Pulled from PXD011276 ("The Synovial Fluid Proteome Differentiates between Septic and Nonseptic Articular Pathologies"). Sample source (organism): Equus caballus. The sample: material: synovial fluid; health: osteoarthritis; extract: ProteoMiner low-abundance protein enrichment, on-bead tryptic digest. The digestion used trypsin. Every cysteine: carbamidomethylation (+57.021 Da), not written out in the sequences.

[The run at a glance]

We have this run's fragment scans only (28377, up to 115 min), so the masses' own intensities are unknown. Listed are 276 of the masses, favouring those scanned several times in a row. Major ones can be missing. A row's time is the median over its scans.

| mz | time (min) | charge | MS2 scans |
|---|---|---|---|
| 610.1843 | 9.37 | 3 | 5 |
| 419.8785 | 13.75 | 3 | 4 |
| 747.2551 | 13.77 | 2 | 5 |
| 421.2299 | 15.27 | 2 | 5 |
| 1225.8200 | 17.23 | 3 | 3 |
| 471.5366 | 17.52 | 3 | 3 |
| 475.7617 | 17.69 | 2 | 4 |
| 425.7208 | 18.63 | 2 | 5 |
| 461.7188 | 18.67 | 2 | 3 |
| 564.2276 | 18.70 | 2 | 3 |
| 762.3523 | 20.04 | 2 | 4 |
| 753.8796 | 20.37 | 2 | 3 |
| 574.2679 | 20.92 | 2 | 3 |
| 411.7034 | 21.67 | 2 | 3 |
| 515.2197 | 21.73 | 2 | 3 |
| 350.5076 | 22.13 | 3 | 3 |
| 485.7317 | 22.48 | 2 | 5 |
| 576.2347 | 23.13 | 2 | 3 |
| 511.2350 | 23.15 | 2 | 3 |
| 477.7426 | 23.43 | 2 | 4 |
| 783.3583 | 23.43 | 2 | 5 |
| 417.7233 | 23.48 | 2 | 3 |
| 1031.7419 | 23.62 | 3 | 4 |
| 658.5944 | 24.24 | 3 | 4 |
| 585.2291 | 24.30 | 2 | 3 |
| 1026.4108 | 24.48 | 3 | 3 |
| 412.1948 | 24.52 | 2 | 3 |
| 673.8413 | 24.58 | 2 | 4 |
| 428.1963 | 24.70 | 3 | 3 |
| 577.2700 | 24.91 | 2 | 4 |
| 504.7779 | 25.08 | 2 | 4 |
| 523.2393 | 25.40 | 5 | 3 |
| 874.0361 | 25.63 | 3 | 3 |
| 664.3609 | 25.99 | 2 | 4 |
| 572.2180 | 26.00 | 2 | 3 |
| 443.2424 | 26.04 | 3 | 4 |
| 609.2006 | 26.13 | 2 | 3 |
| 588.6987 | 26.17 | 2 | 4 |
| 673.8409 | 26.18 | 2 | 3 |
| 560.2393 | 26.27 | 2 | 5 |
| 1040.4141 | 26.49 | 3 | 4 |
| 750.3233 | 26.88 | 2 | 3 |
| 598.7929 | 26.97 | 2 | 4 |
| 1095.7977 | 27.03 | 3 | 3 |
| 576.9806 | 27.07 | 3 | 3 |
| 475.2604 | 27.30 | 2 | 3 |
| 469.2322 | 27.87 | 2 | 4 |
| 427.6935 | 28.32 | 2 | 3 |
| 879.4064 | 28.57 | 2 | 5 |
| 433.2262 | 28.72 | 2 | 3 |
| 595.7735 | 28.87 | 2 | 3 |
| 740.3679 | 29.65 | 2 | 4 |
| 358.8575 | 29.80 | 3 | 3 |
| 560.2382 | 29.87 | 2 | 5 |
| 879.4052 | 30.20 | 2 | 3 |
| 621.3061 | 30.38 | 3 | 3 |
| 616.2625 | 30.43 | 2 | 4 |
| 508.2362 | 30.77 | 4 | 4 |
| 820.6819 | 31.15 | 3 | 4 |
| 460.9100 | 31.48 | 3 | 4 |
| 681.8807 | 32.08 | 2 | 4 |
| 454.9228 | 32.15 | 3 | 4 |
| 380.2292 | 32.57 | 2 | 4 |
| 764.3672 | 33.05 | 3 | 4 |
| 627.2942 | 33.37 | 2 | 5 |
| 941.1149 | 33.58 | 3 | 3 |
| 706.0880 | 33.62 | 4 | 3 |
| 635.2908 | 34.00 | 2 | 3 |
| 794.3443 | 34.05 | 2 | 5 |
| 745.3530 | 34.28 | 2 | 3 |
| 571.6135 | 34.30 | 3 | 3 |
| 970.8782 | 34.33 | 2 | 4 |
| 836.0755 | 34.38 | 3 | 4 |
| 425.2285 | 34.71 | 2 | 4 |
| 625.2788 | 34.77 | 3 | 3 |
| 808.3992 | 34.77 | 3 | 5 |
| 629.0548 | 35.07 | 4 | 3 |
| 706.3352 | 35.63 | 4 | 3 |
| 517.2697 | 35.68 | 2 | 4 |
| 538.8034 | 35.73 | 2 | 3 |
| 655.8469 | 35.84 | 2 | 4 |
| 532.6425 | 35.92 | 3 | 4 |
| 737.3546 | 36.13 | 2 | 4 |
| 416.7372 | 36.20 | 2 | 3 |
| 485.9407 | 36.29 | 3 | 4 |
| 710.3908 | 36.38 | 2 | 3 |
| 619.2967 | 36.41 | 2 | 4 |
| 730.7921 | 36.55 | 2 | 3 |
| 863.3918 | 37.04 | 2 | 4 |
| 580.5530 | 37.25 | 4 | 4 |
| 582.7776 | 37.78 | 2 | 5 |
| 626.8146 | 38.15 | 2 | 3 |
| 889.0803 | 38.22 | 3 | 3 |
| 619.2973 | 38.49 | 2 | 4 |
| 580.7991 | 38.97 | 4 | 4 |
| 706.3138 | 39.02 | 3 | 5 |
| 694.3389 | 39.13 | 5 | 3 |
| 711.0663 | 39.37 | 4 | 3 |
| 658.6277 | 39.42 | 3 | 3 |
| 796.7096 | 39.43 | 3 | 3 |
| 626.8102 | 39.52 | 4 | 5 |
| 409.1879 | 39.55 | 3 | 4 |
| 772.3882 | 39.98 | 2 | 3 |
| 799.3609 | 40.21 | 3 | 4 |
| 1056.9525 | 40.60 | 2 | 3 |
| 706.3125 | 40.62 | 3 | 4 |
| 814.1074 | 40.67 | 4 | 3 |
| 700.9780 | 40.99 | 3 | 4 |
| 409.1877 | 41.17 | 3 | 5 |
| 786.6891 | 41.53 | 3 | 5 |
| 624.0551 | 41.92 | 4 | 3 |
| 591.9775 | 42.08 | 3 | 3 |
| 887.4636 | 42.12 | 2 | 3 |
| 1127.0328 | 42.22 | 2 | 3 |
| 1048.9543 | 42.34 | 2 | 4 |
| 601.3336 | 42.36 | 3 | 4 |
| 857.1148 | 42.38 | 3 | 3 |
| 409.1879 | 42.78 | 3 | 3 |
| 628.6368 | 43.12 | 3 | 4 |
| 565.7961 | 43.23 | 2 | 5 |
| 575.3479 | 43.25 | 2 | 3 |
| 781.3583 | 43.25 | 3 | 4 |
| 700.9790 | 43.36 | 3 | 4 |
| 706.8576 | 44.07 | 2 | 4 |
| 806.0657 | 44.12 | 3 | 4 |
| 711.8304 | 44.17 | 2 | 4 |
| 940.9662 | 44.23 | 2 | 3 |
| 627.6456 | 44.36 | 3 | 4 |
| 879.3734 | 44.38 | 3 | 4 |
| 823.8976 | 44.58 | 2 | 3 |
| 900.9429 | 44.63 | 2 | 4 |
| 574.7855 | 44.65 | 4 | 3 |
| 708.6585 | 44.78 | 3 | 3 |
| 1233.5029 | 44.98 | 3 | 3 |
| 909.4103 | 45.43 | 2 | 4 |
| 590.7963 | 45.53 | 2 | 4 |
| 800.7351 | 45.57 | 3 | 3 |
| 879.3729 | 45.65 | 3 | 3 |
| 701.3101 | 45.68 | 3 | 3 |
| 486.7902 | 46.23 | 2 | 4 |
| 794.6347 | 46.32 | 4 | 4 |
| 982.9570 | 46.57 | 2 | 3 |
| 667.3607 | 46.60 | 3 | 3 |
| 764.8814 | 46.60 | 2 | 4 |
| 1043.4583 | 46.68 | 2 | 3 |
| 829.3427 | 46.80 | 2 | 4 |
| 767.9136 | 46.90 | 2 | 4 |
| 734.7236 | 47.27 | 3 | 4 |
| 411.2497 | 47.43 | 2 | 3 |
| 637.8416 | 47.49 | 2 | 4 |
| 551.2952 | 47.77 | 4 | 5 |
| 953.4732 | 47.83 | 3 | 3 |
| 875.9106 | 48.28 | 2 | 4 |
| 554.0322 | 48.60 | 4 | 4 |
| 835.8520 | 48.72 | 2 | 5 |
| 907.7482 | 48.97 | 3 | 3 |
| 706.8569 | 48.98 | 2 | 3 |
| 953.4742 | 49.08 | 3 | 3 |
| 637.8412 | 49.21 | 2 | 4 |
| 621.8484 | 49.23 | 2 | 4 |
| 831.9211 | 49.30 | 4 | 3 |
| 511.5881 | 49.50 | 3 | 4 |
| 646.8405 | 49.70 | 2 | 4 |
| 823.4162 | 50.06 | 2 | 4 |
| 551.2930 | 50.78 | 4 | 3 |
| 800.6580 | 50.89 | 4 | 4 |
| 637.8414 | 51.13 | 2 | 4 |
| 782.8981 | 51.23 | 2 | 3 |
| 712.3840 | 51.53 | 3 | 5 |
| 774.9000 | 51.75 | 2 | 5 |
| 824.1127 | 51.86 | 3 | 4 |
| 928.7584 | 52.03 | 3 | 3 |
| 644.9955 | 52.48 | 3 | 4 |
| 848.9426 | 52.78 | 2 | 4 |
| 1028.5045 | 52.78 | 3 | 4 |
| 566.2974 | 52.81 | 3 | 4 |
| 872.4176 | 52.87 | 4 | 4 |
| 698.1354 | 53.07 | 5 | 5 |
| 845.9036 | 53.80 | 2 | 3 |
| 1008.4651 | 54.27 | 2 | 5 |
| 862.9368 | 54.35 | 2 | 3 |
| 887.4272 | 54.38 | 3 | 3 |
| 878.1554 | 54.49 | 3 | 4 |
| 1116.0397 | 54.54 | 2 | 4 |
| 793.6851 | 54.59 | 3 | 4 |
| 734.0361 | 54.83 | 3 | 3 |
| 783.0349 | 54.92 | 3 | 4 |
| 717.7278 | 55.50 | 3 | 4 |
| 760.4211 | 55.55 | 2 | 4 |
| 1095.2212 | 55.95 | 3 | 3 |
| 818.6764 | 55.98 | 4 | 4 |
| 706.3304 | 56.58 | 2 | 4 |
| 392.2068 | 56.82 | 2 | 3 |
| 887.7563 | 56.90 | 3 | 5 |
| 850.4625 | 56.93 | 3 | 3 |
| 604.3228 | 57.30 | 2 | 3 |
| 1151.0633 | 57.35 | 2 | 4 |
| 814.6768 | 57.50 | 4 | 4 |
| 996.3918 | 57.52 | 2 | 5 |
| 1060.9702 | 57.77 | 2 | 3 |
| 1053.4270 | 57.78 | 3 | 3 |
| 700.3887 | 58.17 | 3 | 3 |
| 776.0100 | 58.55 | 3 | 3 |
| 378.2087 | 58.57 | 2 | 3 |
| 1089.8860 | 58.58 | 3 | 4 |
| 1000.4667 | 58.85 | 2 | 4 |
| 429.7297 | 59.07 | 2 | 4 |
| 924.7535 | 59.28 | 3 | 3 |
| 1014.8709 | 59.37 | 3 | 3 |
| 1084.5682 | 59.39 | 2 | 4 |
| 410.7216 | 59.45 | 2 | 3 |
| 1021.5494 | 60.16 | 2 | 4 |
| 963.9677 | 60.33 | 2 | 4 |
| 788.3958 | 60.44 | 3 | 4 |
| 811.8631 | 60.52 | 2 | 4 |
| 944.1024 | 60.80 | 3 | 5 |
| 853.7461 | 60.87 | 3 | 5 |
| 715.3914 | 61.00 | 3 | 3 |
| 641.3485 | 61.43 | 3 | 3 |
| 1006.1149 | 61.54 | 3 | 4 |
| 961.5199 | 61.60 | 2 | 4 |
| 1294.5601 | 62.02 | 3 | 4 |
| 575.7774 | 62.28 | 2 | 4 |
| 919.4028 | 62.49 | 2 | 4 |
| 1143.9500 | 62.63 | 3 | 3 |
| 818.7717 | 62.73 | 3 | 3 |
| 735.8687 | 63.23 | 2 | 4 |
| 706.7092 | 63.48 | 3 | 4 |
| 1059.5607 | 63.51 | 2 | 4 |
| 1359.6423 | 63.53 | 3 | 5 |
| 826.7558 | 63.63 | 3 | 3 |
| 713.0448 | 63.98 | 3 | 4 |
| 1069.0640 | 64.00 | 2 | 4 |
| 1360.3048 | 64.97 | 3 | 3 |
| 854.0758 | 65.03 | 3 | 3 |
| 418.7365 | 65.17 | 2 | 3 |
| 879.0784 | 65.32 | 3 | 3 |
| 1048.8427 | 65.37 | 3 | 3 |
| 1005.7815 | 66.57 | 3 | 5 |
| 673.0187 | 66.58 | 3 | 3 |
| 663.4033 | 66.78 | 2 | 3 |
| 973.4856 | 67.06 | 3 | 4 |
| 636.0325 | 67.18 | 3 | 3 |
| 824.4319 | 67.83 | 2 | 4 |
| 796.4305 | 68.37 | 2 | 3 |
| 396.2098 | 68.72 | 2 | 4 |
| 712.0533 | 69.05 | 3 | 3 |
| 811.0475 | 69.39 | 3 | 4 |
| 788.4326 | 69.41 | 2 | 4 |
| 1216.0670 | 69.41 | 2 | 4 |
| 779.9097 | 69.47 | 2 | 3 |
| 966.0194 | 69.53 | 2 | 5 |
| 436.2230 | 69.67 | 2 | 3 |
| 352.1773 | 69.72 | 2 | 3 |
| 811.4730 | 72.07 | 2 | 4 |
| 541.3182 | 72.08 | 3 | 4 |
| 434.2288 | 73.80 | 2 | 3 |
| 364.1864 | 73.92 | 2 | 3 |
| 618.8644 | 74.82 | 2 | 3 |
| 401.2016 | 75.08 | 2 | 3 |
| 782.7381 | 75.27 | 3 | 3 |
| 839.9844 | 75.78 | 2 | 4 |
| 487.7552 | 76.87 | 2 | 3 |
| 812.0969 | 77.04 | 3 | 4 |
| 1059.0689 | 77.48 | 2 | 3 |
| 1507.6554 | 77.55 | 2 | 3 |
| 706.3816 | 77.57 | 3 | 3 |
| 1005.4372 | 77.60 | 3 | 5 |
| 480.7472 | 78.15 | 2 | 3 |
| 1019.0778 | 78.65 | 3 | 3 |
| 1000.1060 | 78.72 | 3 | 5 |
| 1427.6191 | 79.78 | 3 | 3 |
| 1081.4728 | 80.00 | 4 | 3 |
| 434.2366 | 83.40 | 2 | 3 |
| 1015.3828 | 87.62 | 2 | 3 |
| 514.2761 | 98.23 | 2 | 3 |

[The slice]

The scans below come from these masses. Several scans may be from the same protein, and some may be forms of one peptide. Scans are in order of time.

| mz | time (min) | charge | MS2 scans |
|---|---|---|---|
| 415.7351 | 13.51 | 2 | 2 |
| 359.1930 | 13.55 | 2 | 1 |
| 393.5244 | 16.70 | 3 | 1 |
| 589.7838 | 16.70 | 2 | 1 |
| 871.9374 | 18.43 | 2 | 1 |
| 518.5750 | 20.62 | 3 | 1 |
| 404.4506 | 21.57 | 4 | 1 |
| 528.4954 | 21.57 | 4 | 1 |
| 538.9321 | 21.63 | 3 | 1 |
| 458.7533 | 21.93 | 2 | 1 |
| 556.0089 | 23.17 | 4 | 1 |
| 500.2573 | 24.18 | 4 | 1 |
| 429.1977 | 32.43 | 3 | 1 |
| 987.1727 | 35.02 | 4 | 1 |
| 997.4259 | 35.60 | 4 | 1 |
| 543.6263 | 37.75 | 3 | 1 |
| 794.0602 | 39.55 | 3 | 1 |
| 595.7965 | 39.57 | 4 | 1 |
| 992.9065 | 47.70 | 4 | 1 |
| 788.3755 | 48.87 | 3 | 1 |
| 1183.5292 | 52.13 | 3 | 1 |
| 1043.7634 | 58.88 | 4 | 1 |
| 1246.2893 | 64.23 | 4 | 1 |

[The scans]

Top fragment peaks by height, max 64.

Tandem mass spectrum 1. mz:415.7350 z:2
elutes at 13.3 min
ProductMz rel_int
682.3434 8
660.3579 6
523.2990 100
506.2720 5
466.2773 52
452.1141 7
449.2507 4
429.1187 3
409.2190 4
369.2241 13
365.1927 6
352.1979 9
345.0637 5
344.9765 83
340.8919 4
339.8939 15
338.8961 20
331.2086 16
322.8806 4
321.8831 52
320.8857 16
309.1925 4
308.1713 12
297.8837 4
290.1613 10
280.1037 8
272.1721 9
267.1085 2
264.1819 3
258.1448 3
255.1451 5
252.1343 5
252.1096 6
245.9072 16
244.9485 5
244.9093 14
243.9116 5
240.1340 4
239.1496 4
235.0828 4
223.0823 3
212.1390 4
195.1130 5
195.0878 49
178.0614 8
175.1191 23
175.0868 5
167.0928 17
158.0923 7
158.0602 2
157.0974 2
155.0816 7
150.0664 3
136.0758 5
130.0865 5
Best hit: LGHGPPPR (0.99)
Assigned peaks: y1-NH3 = 158.09 | y1 = 175.12 | internal-GHG = 252.11 | internal-GPP = 252.13 | y2-NH3 = 255.15 | y2 = 272.17 | b3-H2O = 290.16 | b3 = 308.17 | y3-NH3 = 352.20 | b4 = 365.19 | y3 = 369.22 | y4-NH3 = 449.25 | y4 = 466.28 | y5-NH3 = 506.27 | y5 = 523.30 | y6 = 660.36

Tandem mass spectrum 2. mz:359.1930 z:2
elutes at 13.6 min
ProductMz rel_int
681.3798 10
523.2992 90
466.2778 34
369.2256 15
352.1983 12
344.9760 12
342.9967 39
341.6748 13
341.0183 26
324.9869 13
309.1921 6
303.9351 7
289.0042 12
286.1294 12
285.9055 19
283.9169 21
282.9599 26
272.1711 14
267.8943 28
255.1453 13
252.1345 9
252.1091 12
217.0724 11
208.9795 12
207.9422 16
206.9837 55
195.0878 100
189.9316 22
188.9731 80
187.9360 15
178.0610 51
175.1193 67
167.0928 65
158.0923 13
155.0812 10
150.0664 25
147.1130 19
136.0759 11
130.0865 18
Compared with scan 1, the neutral mass is about 113.08 Da lighter. Shared peaks include scan 1's y1, y2, y3, y4 and y5. Shifted by that mass: that scan's b3 to 195.09 (b2 here), b4 to 252.11 (b3 here).
Best hit: GHGPPPR (0.98)
Assigned peaks: internal-GP = 155.08 | y1-NH3 = 158.09 | a2 = 167.09 | y1 = 175.12 | b2 = 195.09 | b3 = 252.11 | internal-GPP = 252.13 | y2-NH3 = 255.15 | y2 = 272.17 | y3-NH3 = 352.20 | y3 = 369.23 | y4 = 466.28 | y5 = 523.30

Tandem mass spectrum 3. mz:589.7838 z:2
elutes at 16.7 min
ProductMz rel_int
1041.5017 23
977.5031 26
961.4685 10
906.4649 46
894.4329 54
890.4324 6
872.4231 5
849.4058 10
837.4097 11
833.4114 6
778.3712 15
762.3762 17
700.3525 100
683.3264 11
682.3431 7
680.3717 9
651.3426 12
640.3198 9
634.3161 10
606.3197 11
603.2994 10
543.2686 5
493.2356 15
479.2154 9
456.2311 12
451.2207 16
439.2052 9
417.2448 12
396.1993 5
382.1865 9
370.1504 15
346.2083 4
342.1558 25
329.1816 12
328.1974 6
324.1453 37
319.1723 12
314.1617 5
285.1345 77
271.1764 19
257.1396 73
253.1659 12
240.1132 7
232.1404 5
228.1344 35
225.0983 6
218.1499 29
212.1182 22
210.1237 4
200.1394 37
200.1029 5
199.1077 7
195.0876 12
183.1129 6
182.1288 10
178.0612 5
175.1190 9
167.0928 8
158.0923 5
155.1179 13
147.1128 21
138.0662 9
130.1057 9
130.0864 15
Best hit: HFGHPFHSGR (0.99)
Assigned peaks: y1-NH3 = 158.09 | internal-GH-CO = 167.09 | y1 = 175.12 | internal-GH = 195.09 | internal-HS = 225.10 | y2 = 232.14 | a2 = 257.14 | b2 = 285.13 | a3 = 314.16 | y3 = 319.17 | b3-H2O = 324.15 | b3 = 342.16 | internal-HPF = 382.19 | y4-NH3 = 439.21 | a4 = 451.22 | y4 = 456.23 | b4 = 479.22 | y5 = 603.30 | y6-H2O = 682.34 | y6-NH3 = 683.33 | y6 = 700.35 | y7 = 837.41 | y8 = 894.43 | y9 = 1041.50

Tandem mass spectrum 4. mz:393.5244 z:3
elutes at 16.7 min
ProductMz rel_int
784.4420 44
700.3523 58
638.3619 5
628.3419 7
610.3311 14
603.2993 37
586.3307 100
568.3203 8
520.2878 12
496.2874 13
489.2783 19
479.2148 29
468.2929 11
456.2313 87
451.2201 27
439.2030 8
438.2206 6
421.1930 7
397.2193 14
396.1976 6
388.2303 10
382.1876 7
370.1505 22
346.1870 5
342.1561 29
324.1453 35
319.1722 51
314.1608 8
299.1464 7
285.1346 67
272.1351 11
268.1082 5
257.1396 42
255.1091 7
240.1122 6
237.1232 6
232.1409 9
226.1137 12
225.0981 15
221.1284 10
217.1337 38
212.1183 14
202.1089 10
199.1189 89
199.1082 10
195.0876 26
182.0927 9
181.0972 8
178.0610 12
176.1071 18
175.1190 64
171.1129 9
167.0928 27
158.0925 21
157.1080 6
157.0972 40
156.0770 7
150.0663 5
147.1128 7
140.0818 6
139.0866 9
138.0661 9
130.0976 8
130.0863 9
Same neutral mass as scan 3, at another charge and at about the same time. The peaks in common include that scan's b3, b4, y1, y2, y3, y4, y5 and y6.
Best hit: HFGHPFHSGR (0.99)
Assigned peaks: y1-H2O = 157.11 | y1-NH3 = 158.09 | internal-GH-CO = 167.09 | y1 = 175.12 | internal-GH = 195.09 | internal-HS = 225.10 | y2 = 232.14 | b4++ = 240.11 | a2 = 257.14 | b2 = 285.13 | a3 = 314.16 | y3 = 319.17 | b3-H2O = 324.15 | b3 = 342.16 | internal-HPF = 382.19 | y4-H2O = 438.22 | y4-NH3 = 439.20 | a4 = 451.22 | y4 = 456.23 | b4 = 479.21 | y5 = 603.30 | y6 = 700.35

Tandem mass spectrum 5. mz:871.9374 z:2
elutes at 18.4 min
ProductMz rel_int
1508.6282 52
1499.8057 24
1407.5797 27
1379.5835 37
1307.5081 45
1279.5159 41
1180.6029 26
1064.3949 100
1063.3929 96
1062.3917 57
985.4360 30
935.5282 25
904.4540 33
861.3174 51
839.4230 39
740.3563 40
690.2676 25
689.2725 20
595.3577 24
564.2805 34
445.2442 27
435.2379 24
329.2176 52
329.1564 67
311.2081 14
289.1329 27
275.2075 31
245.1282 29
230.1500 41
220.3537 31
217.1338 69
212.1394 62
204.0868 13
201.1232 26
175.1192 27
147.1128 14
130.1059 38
Best hit: EDIRPEVPKDECKK (0.90)
Assigned peaks: y1 = 147.11 | y2 = 275.21 | y3 = 435.24 | y4 = 564.28 | b6 = 740.36 | b7 = 839.42 | y7 = 904.45

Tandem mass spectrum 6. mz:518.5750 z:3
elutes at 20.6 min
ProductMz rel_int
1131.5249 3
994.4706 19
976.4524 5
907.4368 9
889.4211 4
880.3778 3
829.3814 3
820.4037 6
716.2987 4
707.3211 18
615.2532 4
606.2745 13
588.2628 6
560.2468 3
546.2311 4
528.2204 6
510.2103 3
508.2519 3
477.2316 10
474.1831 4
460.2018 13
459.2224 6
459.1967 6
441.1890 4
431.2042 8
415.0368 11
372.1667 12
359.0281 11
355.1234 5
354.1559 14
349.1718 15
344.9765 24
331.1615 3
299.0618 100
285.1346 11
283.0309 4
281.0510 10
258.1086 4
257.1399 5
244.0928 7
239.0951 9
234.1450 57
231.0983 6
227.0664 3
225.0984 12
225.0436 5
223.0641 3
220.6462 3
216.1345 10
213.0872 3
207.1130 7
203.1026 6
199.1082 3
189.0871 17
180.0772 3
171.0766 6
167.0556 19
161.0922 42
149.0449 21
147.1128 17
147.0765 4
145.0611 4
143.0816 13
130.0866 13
Best hit: TSSFHSSLTEQDSK (0.99)
Assigned peaks: y1-NH3 = 130.09 | y1 = 147.11 | a2 = 161.09 | b2-H2O = 171.08 | b2 = 189.09 | internal-TE-CO = 203.10 | internal-TE-H2O = 213.09 | y2-H2O = 216.13 | internal-HS = 225.10 | internal-TE = 231.10 | y2 = 234.15 | internal-QD = 244.09 | internal-FH-CO = 257.14 | b3-H2O = 258.11 | internal-FH = 285.13 | y3-H2O = 331.16 | y3 = 349.17 | internal-SFH-H2O = 354.16 | internal-SFH = 372.17 | internal-SSFH = 459.20 | y4-H2O = 459.22 | y4-NH3 = 460.20 | internal-TEQD = 474.18 | y4 = 477.23 | b5 = 560.25 | y5-H2O = 588.26 | y5 = 606.27 | y6 = 707.32 | b7-H2O = 716.30 | y7 = 820.40 | b8-H2O = 829.38 | y8-H2O = 889.42 | y8 = 907.44 | y9-H2O = 976.45 | y9 = 994.47 | y10 = 1131.52

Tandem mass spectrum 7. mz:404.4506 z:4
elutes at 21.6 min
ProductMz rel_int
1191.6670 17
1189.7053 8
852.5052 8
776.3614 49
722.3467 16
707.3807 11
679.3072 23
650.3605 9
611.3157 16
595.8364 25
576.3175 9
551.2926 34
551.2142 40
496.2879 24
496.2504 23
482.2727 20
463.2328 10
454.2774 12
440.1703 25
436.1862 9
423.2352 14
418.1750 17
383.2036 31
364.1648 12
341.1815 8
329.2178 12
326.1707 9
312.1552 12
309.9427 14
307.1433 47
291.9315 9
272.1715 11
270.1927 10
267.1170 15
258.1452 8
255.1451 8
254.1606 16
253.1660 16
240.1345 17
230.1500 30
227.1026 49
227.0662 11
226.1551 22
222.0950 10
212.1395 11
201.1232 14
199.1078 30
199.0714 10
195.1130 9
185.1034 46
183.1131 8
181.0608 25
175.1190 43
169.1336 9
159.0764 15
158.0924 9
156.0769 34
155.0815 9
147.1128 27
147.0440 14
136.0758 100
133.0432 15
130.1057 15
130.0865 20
Against scan 5, the neutral mass is about 128.09 Da lighter. The peaks in common include that scan's y1. Shifted by that mass: that scan's y3 to 307.14 (y2 here), y4 to 436.19 (y3 here), y7 to 776.36 (y6 here).
Best hit: EDIRPEVPKDECK (0.99)
Assigned peaks: y1-NH3 = 130.09 | Imm-C(cam) = 133.04 | y1 = 147.11 | b2-H2O = 227.07 | y2 = 307.14 | internal-PEV = 326.17 | internal-PKD = 341.18 | internal-RPE = 383.20 | y3-H2O = 418.18 | y3 = 436.19 | internal-DIRP = 482.27 | b4-H2O = 496.25 | internal-IRPE = 496.29 | y4 = 551.21 | b5 = 611.32 | y5 = 679.31 | b6-H2O = 722.35 | y6 = 776.36

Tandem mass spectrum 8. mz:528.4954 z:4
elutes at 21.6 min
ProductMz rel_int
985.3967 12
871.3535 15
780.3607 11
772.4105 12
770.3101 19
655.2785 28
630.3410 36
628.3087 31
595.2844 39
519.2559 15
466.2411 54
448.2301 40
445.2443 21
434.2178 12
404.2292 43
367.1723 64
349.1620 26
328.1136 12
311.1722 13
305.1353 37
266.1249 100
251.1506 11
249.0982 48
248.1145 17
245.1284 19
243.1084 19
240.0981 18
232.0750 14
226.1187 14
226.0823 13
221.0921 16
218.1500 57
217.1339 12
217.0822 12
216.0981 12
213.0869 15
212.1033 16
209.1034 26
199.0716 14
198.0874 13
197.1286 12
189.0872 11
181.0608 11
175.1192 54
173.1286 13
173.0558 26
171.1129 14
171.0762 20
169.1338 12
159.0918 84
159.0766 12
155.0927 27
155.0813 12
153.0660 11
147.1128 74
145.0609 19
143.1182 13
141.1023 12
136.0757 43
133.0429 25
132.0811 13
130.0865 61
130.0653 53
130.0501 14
Best hit: HQTVEQNTDGRNPDDWAK (0.90)
Assigned peaks: y1-NH3 = 130.09 | internal-DG-CO = 145.06 | y1 = 147.11 | Imm-W = 159.09 | internal-DG = 173.06 | internal-TD-CO = 189.09 | internal-NT-H2O = 198.09 | internal-TD-H2O = 199.07 | internal-NP = 212.10 | internal-PD = 213.09 | internal-NT = 216.10 | internal-TD = 217.08 | y2 = 218.15 | internal-QN = 243.11 | b2-H2O = 248.11 | b2-NH3 = 249.10 | b2 = 266.12 | internal-PDD = 328.11 | b3-H2O = 349.16 | b3 = 367.17 | y3 = 404.23 | b4-H2O = 448.23 | b4 = 466.24 | y4 = 519.26 | b5 = 595.28

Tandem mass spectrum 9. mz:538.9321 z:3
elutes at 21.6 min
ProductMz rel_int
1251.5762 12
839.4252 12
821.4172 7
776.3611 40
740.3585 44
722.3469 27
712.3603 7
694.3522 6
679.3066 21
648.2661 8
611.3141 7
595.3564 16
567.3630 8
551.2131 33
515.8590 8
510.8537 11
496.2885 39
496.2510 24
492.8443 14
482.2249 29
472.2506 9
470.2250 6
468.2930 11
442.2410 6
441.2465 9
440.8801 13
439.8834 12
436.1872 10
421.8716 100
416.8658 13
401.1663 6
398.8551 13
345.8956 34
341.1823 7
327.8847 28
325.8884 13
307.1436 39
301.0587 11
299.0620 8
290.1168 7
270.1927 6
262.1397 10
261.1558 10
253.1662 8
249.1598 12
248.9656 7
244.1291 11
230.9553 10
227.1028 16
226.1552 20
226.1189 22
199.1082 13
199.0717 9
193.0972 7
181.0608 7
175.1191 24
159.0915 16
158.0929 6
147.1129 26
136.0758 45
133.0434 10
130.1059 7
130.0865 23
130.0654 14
Same neutral mass as scan 7, in a different charge state and at about the same time. The peaks in common include scan 7's b5, y1, y2, y3, y4, y5 and y6.
Best hit: EDIRPEVPKDECK (0.99)
Assigned peaks: y1-NH3 = 130.09 | Imm-C(cam) = 133.04 | y1 = 147.11 | y2-NH3 = 290.12 | y2 = 307.14 | internal-PKD = 341.18 | y3 = 436.19 | internal-PKDE = 470.23 | b4-H2O = 496.25 | internal-IRPE = 496.29 | y4 = 551.21 | b5 = 611.31 | y5 = 679.31 | a6 = 712.36 | b6-H2O = 722.35 | b6 = 740.36 | y6 = 776.36 | b7-H2O = 821.42 | b7 = 839.43

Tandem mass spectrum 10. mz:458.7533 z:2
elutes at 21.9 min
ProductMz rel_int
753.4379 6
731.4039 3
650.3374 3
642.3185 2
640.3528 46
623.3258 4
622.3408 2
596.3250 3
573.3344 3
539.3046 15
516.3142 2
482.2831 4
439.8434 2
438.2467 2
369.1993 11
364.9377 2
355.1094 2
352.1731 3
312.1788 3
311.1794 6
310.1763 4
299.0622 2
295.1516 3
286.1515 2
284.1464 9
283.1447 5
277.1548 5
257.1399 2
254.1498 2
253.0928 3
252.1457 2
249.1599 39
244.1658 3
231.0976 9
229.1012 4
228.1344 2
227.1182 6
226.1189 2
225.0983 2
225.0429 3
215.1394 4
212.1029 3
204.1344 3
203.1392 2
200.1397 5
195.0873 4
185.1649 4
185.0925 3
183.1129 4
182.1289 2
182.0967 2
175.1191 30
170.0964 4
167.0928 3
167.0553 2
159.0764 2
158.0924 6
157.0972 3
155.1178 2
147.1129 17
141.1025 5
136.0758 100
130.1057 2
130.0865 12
Best hit: YLTGLGHR (0.99)
Assigned peaks: Imm-Y = 136.08 | y1-NH3 = 158.09 | internal-TG = 159.08 | internal-GH-CO = 167.09 | y1 = 175.12 | internal-GH = 195.09 | internal-LT = 215.14 | internal-GLG = 228.13 | a2 = 249.16 | b2 = 277.15 | y2-NH3 = 295.15 | y2 = 312.18 | y3-NH3 = 352.17 | y3 = 369.20 | y4 = 482.28 | y5 = 539.30 | y6-H2O = 622.34 | y6-NH3 = 623.33 | y6 = 640.35 | y7 = 753.44

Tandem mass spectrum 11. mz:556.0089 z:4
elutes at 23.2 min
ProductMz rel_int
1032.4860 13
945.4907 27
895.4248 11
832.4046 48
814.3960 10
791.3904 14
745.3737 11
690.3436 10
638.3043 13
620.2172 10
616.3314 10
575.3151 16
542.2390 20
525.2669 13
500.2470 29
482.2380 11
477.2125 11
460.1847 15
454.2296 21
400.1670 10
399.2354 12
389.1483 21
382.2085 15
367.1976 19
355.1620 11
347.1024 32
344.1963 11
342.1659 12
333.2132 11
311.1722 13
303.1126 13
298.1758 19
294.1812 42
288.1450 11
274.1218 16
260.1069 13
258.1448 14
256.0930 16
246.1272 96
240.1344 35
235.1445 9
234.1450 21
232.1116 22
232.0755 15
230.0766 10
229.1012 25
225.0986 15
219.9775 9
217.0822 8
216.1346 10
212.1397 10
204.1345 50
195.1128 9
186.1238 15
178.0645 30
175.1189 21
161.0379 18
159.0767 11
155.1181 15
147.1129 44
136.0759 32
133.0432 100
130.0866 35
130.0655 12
Best hit: EKAACVCQELHNQQASYGK (0.90)
Assigned peaks: y1-NH3 = 130.09 | Imm-C(cam) = 133.04 | Imm-Y = 136.08 | y1 = 147.11 | y2-H2O = 186.12 | y2 = 204.13 | b2-H2O = 240.13 | b2 = 258.14 | internal-AAC = 303.11 | b3-H2O = 311.17 | y3 = 367.20 | b4-H2O = 382.21 | y4 = 454.23 | y5 = 525.27 | b5-H2O = 542.24 | y8 = 895.42 | y9 = 1032.49

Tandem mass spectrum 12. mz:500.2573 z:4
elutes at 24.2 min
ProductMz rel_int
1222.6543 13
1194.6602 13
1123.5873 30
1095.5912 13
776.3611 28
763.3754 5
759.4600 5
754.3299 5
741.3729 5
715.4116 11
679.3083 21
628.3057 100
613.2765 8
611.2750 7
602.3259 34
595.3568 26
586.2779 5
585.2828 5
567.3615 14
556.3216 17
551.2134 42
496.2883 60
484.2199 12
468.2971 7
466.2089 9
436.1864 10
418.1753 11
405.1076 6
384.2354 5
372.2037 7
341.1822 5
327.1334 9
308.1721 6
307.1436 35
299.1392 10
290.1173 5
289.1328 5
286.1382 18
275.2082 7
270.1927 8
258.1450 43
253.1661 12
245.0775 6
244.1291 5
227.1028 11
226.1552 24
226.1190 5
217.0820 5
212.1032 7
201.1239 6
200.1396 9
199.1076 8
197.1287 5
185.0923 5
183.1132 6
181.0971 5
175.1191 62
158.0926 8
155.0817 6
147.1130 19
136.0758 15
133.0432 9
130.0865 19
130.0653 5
Against scan 9, this peptide measures about 383.23 Da heavier. Recurring here: scan 9's y1, y2, y3, y4, y5 and y6. Moved by the same mass: that scan's b6 to 1123.59 (b9 here), b7 to 1222.65 (b10 here).
Best hit: NLREDIRPEVPKDECK (0.99)
Assigned peaks: y1-NH3 = 130.09 | Imm-C(cam) = 133.04 | y1 = 147.11 | a2 = 200.14 | y2-H2O = 289.13 | y2-NH3 = 290.12 | y2 = 307.14 | internal-PKD = 341.18 | b3 = 384.24 | internal-DEC = 405.11 | y3-H2O = 418.18 | y3 = 436.19 | internal-IRPE = 496.29 | y4 = 551.21 | b5-NH3 = 611.28 | b5 = 628.31 | y5 = 679.31 | y6 = 776.36 | a9 = 1095.59 | b9 = 1123.59 | a10 = 1194.66 | b10 = 1222.65

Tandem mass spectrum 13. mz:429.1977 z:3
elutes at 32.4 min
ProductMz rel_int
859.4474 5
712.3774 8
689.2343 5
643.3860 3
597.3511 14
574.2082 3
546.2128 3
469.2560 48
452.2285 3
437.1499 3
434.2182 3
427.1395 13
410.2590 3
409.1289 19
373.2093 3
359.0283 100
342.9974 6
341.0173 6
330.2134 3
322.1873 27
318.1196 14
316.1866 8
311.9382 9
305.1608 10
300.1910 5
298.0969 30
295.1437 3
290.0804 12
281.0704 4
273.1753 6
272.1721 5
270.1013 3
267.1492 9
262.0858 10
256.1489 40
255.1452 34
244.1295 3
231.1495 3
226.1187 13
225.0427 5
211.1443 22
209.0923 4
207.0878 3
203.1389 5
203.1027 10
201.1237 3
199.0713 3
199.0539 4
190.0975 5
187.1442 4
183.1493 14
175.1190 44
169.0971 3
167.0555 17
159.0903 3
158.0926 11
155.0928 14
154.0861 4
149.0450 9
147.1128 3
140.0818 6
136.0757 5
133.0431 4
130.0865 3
Best hit: HCEFDKFFR (0.99)
Assigned peaks: Imm-C(cam) = 133.04 | y1-NH3 = 158.09 | y1 = 175.12 | a2 = 270.10 | b2 = 298.10 | y2-NH3 = 305.16 | y2 = 322.19 | b3-H2O = 409.13 | b3 = 427.14 | internal-CEF = 437.15 | y3-NH3 = 452.23 | y3 = 469.26 | a4 = 546.21 | b4 = 574.21 | y4 = 597.35 | b5 = 689.23 | y5 = 712.38 | y6 = 859.45

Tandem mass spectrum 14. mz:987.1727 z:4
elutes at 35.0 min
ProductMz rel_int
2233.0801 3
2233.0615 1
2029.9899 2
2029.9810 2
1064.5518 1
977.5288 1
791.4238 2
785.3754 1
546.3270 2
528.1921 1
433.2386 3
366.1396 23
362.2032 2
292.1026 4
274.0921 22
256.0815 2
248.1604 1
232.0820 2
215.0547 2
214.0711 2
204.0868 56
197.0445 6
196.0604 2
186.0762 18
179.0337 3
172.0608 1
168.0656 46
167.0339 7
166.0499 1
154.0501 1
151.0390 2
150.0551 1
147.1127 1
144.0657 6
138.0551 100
Best hit: VKDFN(+1913.68)CTTSSVSSALANTK isolated at M+2 (0.90)
Assigned peaks: ox HexNAc fragment = 138.06 | ox HexNAc fragment = 144.07 | y1 = 147.11 | ox HexNAc-2H2O = 168.07 | ox HexNAc-H2O = 186.08 | ox HexNAc = 204.09 | y2 = 248.16 | ox NeuAc-H2O = 274.09 | ox NeuAc = 292.10 | y3 = 362.20 | ox HexHexNAc = 366.14 | y4 = 433.24 | ox Hex2HexNAc = 528.19 | y5 = 546.33 | y8 = 791.42 | y10 = 977.53 | y11 = 1064.55 | Y0 = 2029.99 | Y1 = 2233.06

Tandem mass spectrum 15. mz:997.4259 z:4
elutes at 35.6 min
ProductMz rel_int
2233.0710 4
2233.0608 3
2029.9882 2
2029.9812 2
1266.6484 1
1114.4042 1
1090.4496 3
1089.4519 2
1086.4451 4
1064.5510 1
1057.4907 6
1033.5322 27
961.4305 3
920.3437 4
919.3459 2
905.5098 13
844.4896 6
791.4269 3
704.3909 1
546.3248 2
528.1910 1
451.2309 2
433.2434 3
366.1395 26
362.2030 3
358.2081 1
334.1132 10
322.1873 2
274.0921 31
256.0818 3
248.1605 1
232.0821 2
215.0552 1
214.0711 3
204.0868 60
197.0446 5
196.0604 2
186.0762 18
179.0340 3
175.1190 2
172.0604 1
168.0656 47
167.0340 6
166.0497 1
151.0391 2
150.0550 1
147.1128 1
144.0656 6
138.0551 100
Best hit: VKDFNCTTSSVSSALANTK plus an N-glycan near 1956 Da; its composition is open, taking the precursor as the M+1 isotope peak (0.90)
Assigned peaks: ox HexNAc fragment = 138.06 | ox HexNAc fragment = 144.07 | y1 = 147.11 | ox HexNAc-2H2O = 168.07 | ox HexNAc-H2O = 186.08 | ox HexNAc = 204.09 | y2 = 248.16 | y3 = 362.20 | ox HexHexNAc = 366.14 | y4 = 433.24 | ox Hex2HexNAc = 528.19 | y5 = 546.32 | y7 = 704.39 | y8 = 791.43 | y11 = 1064.55 | y13 = 1266.65 | Y0 = 2029.99 | Y1 = 2233.06

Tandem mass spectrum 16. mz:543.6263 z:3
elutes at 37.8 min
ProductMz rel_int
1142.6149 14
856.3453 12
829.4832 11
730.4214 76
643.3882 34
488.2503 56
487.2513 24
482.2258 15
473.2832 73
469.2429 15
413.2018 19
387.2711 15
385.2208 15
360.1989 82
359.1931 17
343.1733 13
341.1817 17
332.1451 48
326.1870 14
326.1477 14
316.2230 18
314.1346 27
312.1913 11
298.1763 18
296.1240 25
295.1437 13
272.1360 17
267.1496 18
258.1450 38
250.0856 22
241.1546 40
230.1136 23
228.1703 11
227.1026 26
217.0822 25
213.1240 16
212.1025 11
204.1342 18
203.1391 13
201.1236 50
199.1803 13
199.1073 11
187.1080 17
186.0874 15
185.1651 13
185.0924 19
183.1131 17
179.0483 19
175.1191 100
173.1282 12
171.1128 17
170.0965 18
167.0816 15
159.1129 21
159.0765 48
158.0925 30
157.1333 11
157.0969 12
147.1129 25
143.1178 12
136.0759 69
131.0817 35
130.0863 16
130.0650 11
Best hit: SAVTQPSEVSVALGQR (0.99)
Assigned peaks: a2 = 131.08 | y1-NH3 = 158.09 | b2 = 159.08 | y1 = 175.12 | b3 = 258.15 | internal-PSE-H2O = 296.12 | internal-PSE = 314.13 | b4-H2O = 341.18 | y3-NH3 = 343.17 | b4 = 359.19 | y3 = 360.20 | internal-PSEV = 413.20 | b5-H2O = 469.24 | y4 = 473.28 | b5 = 487.25 | y6 = 643.39 | y7 = 730.42 | y8 = 829.48 | y11 = 1142.61

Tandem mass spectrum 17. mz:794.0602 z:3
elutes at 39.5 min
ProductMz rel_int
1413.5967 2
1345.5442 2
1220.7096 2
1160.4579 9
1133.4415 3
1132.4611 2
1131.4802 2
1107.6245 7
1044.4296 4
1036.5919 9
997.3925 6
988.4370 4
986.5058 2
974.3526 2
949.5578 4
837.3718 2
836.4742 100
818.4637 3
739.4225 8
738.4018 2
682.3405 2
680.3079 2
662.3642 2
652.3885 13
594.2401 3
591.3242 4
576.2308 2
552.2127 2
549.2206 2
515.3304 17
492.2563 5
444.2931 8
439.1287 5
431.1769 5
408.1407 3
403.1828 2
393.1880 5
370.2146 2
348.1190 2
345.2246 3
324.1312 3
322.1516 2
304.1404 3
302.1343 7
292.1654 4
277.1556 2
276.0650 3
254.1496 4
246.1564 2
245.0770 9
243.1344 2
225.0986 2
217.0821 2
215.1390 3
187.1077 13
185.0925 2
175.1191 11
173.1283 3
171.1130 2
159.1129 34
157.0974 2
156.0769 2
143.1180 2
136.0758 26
Best hit: SVDEYKDCYLASIPSHAVVAR (0.99)
Assigned peaks: Imm-Y = 136.08 | internal-AV-CO = 143.12 | internal-PS-CO = 157.10 | a2 = 159.11 | internal-AV = 171.11 | y1 = 175.12 | internal-PS = 185.09 | b2 = 187.11 | internal-DE-CO = 217.08 | internal-SH = 225.10 | internal-DE = 245.08 | y2 = 246.16 | internal-DC = 276.07 | internal-YL = 277.16 | internal-YK = 292.17 | b3 = 302.13 | internal-PSH-H2O = 304.14 | internal-PSH = 322.15 | y3 = 345.22 | y7++ = 370.21 | internal-PSHA = 393.19 | a4 = 403.18 | internal-DEY = 408.14 | b4 = 431.18 | internal-DCY = 439.13 | y4 = 444.29 | internal-PSHAV = 492.26 | y5 = 515.33 | internal-DCYL = 552.21 | b5-H2O = 576.23 | internal-PSHAVV = 591.32 | b5 = 594.24 | y6 = 652.39 | y7 = 739.42 | y8-H2O = 818.46 | y8 = 836.47 | y9 = 949.56 | b8 = 997.39 | y10 = 1036.59 | y11 = 1107.62 | a9 = 1132.46 | b9 = 1160.46 | y12 = 1220.71 | b12-H2O = 1413.60

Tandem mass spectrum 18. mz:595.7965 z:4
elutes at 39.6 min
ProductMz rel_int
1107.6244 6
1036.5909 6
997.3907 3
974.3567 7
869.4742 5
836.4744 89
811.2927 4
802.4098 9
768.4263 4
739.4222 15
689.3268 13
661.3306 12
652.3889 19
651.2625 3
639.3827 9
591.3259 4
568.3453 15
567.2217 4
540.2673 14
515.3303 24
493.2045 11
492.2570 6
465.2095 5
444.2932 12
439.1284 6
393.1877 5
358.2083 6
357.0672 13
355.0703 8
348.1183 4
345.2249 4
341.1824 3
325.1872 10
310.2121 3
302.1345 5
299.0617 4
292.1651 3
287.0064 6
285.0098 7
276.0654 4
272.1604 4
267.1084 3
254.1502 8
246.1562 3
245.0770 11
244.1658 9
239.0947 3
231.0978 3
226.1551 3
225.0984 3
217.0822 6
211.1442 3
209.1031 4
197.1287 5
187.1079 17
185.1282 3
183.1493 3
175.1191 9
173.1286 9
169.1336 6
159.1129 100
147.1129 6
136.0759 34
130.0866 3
Same neutral mass as scan 17, in a different charge state and at about the same time. Recurring here: scan 17's y3, y4, y5, y6, y7, y8, y10 and y11.
Best hit: SVDEYKDCYLASIPSHAVVAR (0.99)
Assigned peaks: Imm-Y = 136.08 | a2 = 159.11 | y1 = 175.12 | internal-IP-CO = 183.15 | internal-LA = 185.13 | b2 = 187.11 | internal-HA = 209.10 | internal-IP = 211.14 | internal-DE-CO = 217.08 | internal-SH = 225.10 | internal-DE = 245.08 | y2 = 246.16 | internal-LAS-H2O = 254.15 | internal-LAS = 272.16 | internal-DC = 276.07 | internal-YK = 292.17 | b3 = 302.13 | y3 = 345.22 | internal-PSHA = 393.19 | internal-DCY = 439.13 | y4 = 444.29 | internal-PSHAV = 492.26 | y5 = 515.33 | internal-YKDC = 567.22 | internal-PSHAVV = 591.33 | y6 = 652.39 | y7 = 739.42 | y8 = 836.47 | b8 = 997.39 | y10 = 1036.59 | y11 = 1107.62

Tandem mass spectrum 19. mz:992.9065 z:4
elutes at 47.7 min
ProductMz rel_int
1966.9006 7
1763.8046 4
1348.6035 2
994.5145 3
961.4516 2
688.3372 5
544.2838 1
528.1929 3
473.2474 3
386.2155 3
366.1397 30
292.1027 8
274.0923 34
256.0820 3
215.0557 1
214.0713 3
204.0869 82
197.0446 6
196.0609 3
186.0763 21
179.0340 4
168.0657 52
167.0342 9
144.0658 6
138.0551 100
Best hit: NSTLCNLCIGSASGPGR and an N-glycan of composition HexNAc4Hex5NeuAc2 (+2204.772 Da), position not fixed by the fragments (0.90)
Assigned peaks: ox HexNAc fragment = 138.06 | ox HexNAc fragment = 144.07 | ox HexNAc-2H2O = 168.07 | ox HexNAc-H2O = 186.08 | ox HexNAc = 204.09 | ox NeuAc-H2O = 274.09 | ox NeuAc = 292.10 | ox HexHexNAc = 366.14 | y4 = 386.22 | y5 = 473.25 | ox Hex2HexNAc = 528.19 | y6 = 544.28 | y8 = 688.34 | y10 = 961.45 | y13 = 1348.60 | Y0 = 1763.80 | Y1 = 1966.90

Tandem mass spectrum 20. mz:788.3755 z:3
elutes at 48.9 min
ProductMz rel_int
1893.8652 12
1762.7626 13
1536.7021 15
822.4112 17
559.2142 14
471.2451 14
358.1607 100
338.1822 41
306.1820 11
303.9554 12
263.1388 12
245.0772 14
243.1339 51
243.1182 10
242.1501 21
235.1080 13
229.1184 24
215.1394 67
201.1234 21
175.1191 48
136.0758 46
Best hit: LEDLLQDAQDERDQLNEYR (0.90)
Assigned peaks: Imm-Y = 136.08 | y1 = 175.12 | internal-DL-CO = 201.12 | a2 = 215.14 | internal-DL = 229.12 | internal-LQ = 242.15 | b2 = 243.13 | internal-ED = 245.08 | y2 = 338.18 | b3 = 358.16 | b4 = 471.25 | y6 = 822.41 | y12 = 1536.70 | y14-NH3 = 1762.76

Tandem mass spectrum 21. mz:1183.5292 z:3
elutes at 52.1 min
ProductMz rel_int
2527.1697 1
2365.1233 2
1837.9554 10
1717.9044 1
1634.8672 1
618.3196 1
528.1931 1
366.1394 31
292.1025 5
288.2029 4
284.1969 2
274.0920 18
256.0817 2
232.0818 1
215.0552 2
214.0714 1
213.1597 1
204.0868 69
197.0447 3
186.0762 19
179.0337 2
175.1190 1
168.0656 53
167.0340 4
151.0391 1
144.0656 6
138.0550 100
Best hit: VLAITYLN(+1913.68)ESQDLR (0.90)
Assigned peaks: ox HexNAc fragment = 138.06 | ox HexNAc fragment = 144.07 | ox HexNAc-2H2O = 168.07 | y1 = 175.12 | ox HexNAc-H2O = 186.08 | ox HexNAc = 204.09 | b2 = 213.16 | ox NeuAc-H2O = 274.09 | b3 = 284.20 | y2 = 288.20 | ox NeuAc = 292.10 | ox HexHexNAc = 366.14 | ox Hex2HexNAc = 528.19 | y5 = 618.32 | Y0 = 1634.87 | Y1 = 1837.96 | Y4 = 2365.12 | Y5 = 2527.17

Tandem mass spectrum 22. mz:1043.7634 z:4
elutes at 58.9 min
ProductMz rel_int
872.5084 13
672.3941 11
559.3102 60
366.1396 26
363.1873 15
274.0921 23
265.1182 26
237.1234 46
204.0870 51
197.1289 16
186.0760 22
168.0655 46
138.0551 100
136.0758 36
Best hit: TYYDPSVCEPVTYGQLQQQCRPDQLTGLSLLPVSEK isolated at M+2 (0.60)
Assigned peaks: Imm-Y = 136.08 | internal-PV = 197.13 | a2 = 237.12 | b2 = 265.12 | y3 = 363.19 | y5 = 559.31 | y6 = 672.39 | y8 = 872.51

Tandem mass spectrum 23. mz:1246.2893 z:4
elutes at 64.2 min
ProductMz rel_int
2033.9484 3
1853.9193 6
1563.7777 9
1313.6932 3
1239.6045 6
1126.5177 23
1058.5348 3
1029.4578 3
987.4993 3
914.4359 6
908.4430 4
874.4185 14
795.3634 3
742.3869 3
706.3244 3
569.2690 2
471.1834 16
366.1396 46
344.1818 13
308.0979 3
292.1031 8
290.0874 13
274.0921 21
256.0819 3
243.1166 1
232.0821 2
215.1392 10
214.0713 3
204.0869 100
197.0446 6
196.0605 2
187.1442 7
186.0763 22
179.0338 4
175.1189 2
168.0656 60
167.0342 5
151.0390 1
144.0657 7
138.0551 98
Best hit: none found
Part of the spectrum fits: TLEIPGNSDPNIIPDGDFSSFVR, 2+, precursor 1245.62. Ions: y1 = 175.12 | b2 = 215.14 | b3 = 344.18 | y6 = 742.39 | y8 = 914.44 | y9 = 1029.46 | y10 = 1126.52 | y11 = 1239.60 | y14 = 1563.78 | y19 = 2033.95

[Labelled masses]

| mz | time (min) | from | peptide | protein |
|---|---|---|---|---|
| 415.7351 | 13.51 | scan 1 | LGHGPPPR | hrg |
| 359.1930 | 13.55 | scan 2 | GHGPPPR | hrg |
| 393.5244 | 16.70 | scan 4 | HFGHPFHSGR | hrg |
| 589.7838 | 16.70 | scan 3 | HFGHPFHSGR | hrg |
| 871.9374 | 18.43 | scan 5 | EDIRPEVPKDECKK | TF |
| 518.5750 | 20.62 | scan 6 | TSSFHSSLTEQDSK | Ig-like domain-containing protein (A0A3Q2LJM7) |
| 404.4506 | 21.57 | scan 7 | EDIRPEVPKDECK | TF |
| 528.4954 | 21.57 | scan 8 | HQTVEQNTDGRNPDDWAK | TF |
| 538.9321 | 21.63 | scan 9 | EDIRPEVPKDECK | TF |
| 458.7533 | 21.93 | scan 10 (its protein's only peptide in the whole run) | YLTGLGHR | DEFB1 (rests on one peptide) |
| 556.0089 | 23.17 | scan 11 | EKAACVCQELHNQQASYGK | TF |
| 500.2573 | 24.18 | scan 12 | NLREDIRPEVPKDECK | TF |
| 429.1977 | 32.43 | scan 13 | HCEFDKFFR | TF |
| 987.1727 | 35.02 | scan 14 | VKDFN(+1913.68)CTTSSVSSALANTK isolated at M+2 | hrg |
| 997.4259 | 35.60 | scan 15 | VKDFNCTTSSVSSALANTK with an N-glycan of about 1956 Da, composition not settled, taking the precursor as the M+1 isotope peak | hrg |
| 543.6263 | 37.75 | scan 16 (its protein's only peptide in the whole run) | SAVTQPSEVSVALGQR | IGL (rests on one peptide) |
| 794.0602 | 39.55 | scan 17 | SVDEYKDCYLASIPSHAVVAR | TF |
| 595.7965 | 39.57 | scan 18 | SVDEYKDCYLASIPSHAVVAR | TF |
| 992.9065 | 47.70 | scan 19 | NSTLCNLCIGSASGPGR plus an N-glycan of composition HexNAc4Hex5NeuAc2 (+2204.772 Da), site not determined | TF |
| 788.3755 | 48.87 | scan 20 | LEDLLQDAQDERDQLNEYR | PLEC |
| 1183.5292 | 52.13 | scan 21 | VLAITYLN(+1913.68)ESQDLR | hrg |
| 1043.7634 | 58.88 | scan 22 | TYYDPSVCEPVTYGQLQQQCRPDQLTGLSLLPVSEK isolated at M+2 (uncertain) | PLEC, if the peptide is right |
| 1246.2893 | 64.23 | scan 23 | not assigned | - |

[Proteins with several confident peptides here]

- Scans 1, 2, 3, 4, 14, 15 and 21: 5 peptides of Histidine-rich glycoprotein (hrg, A0A915VF08). These scans cover residues 110-142, 261-270 and 413-420 of its 509 residues.
- Scans 5, 7, 8, 9, 11, 12, 13, 17, 18 and 19: 8 peptides of Serotransferrin (TF, P27425). These scans cover residues 255-275, 346-362, 497-505, 515-531, 562-579 and 619-637 of its 706 residues.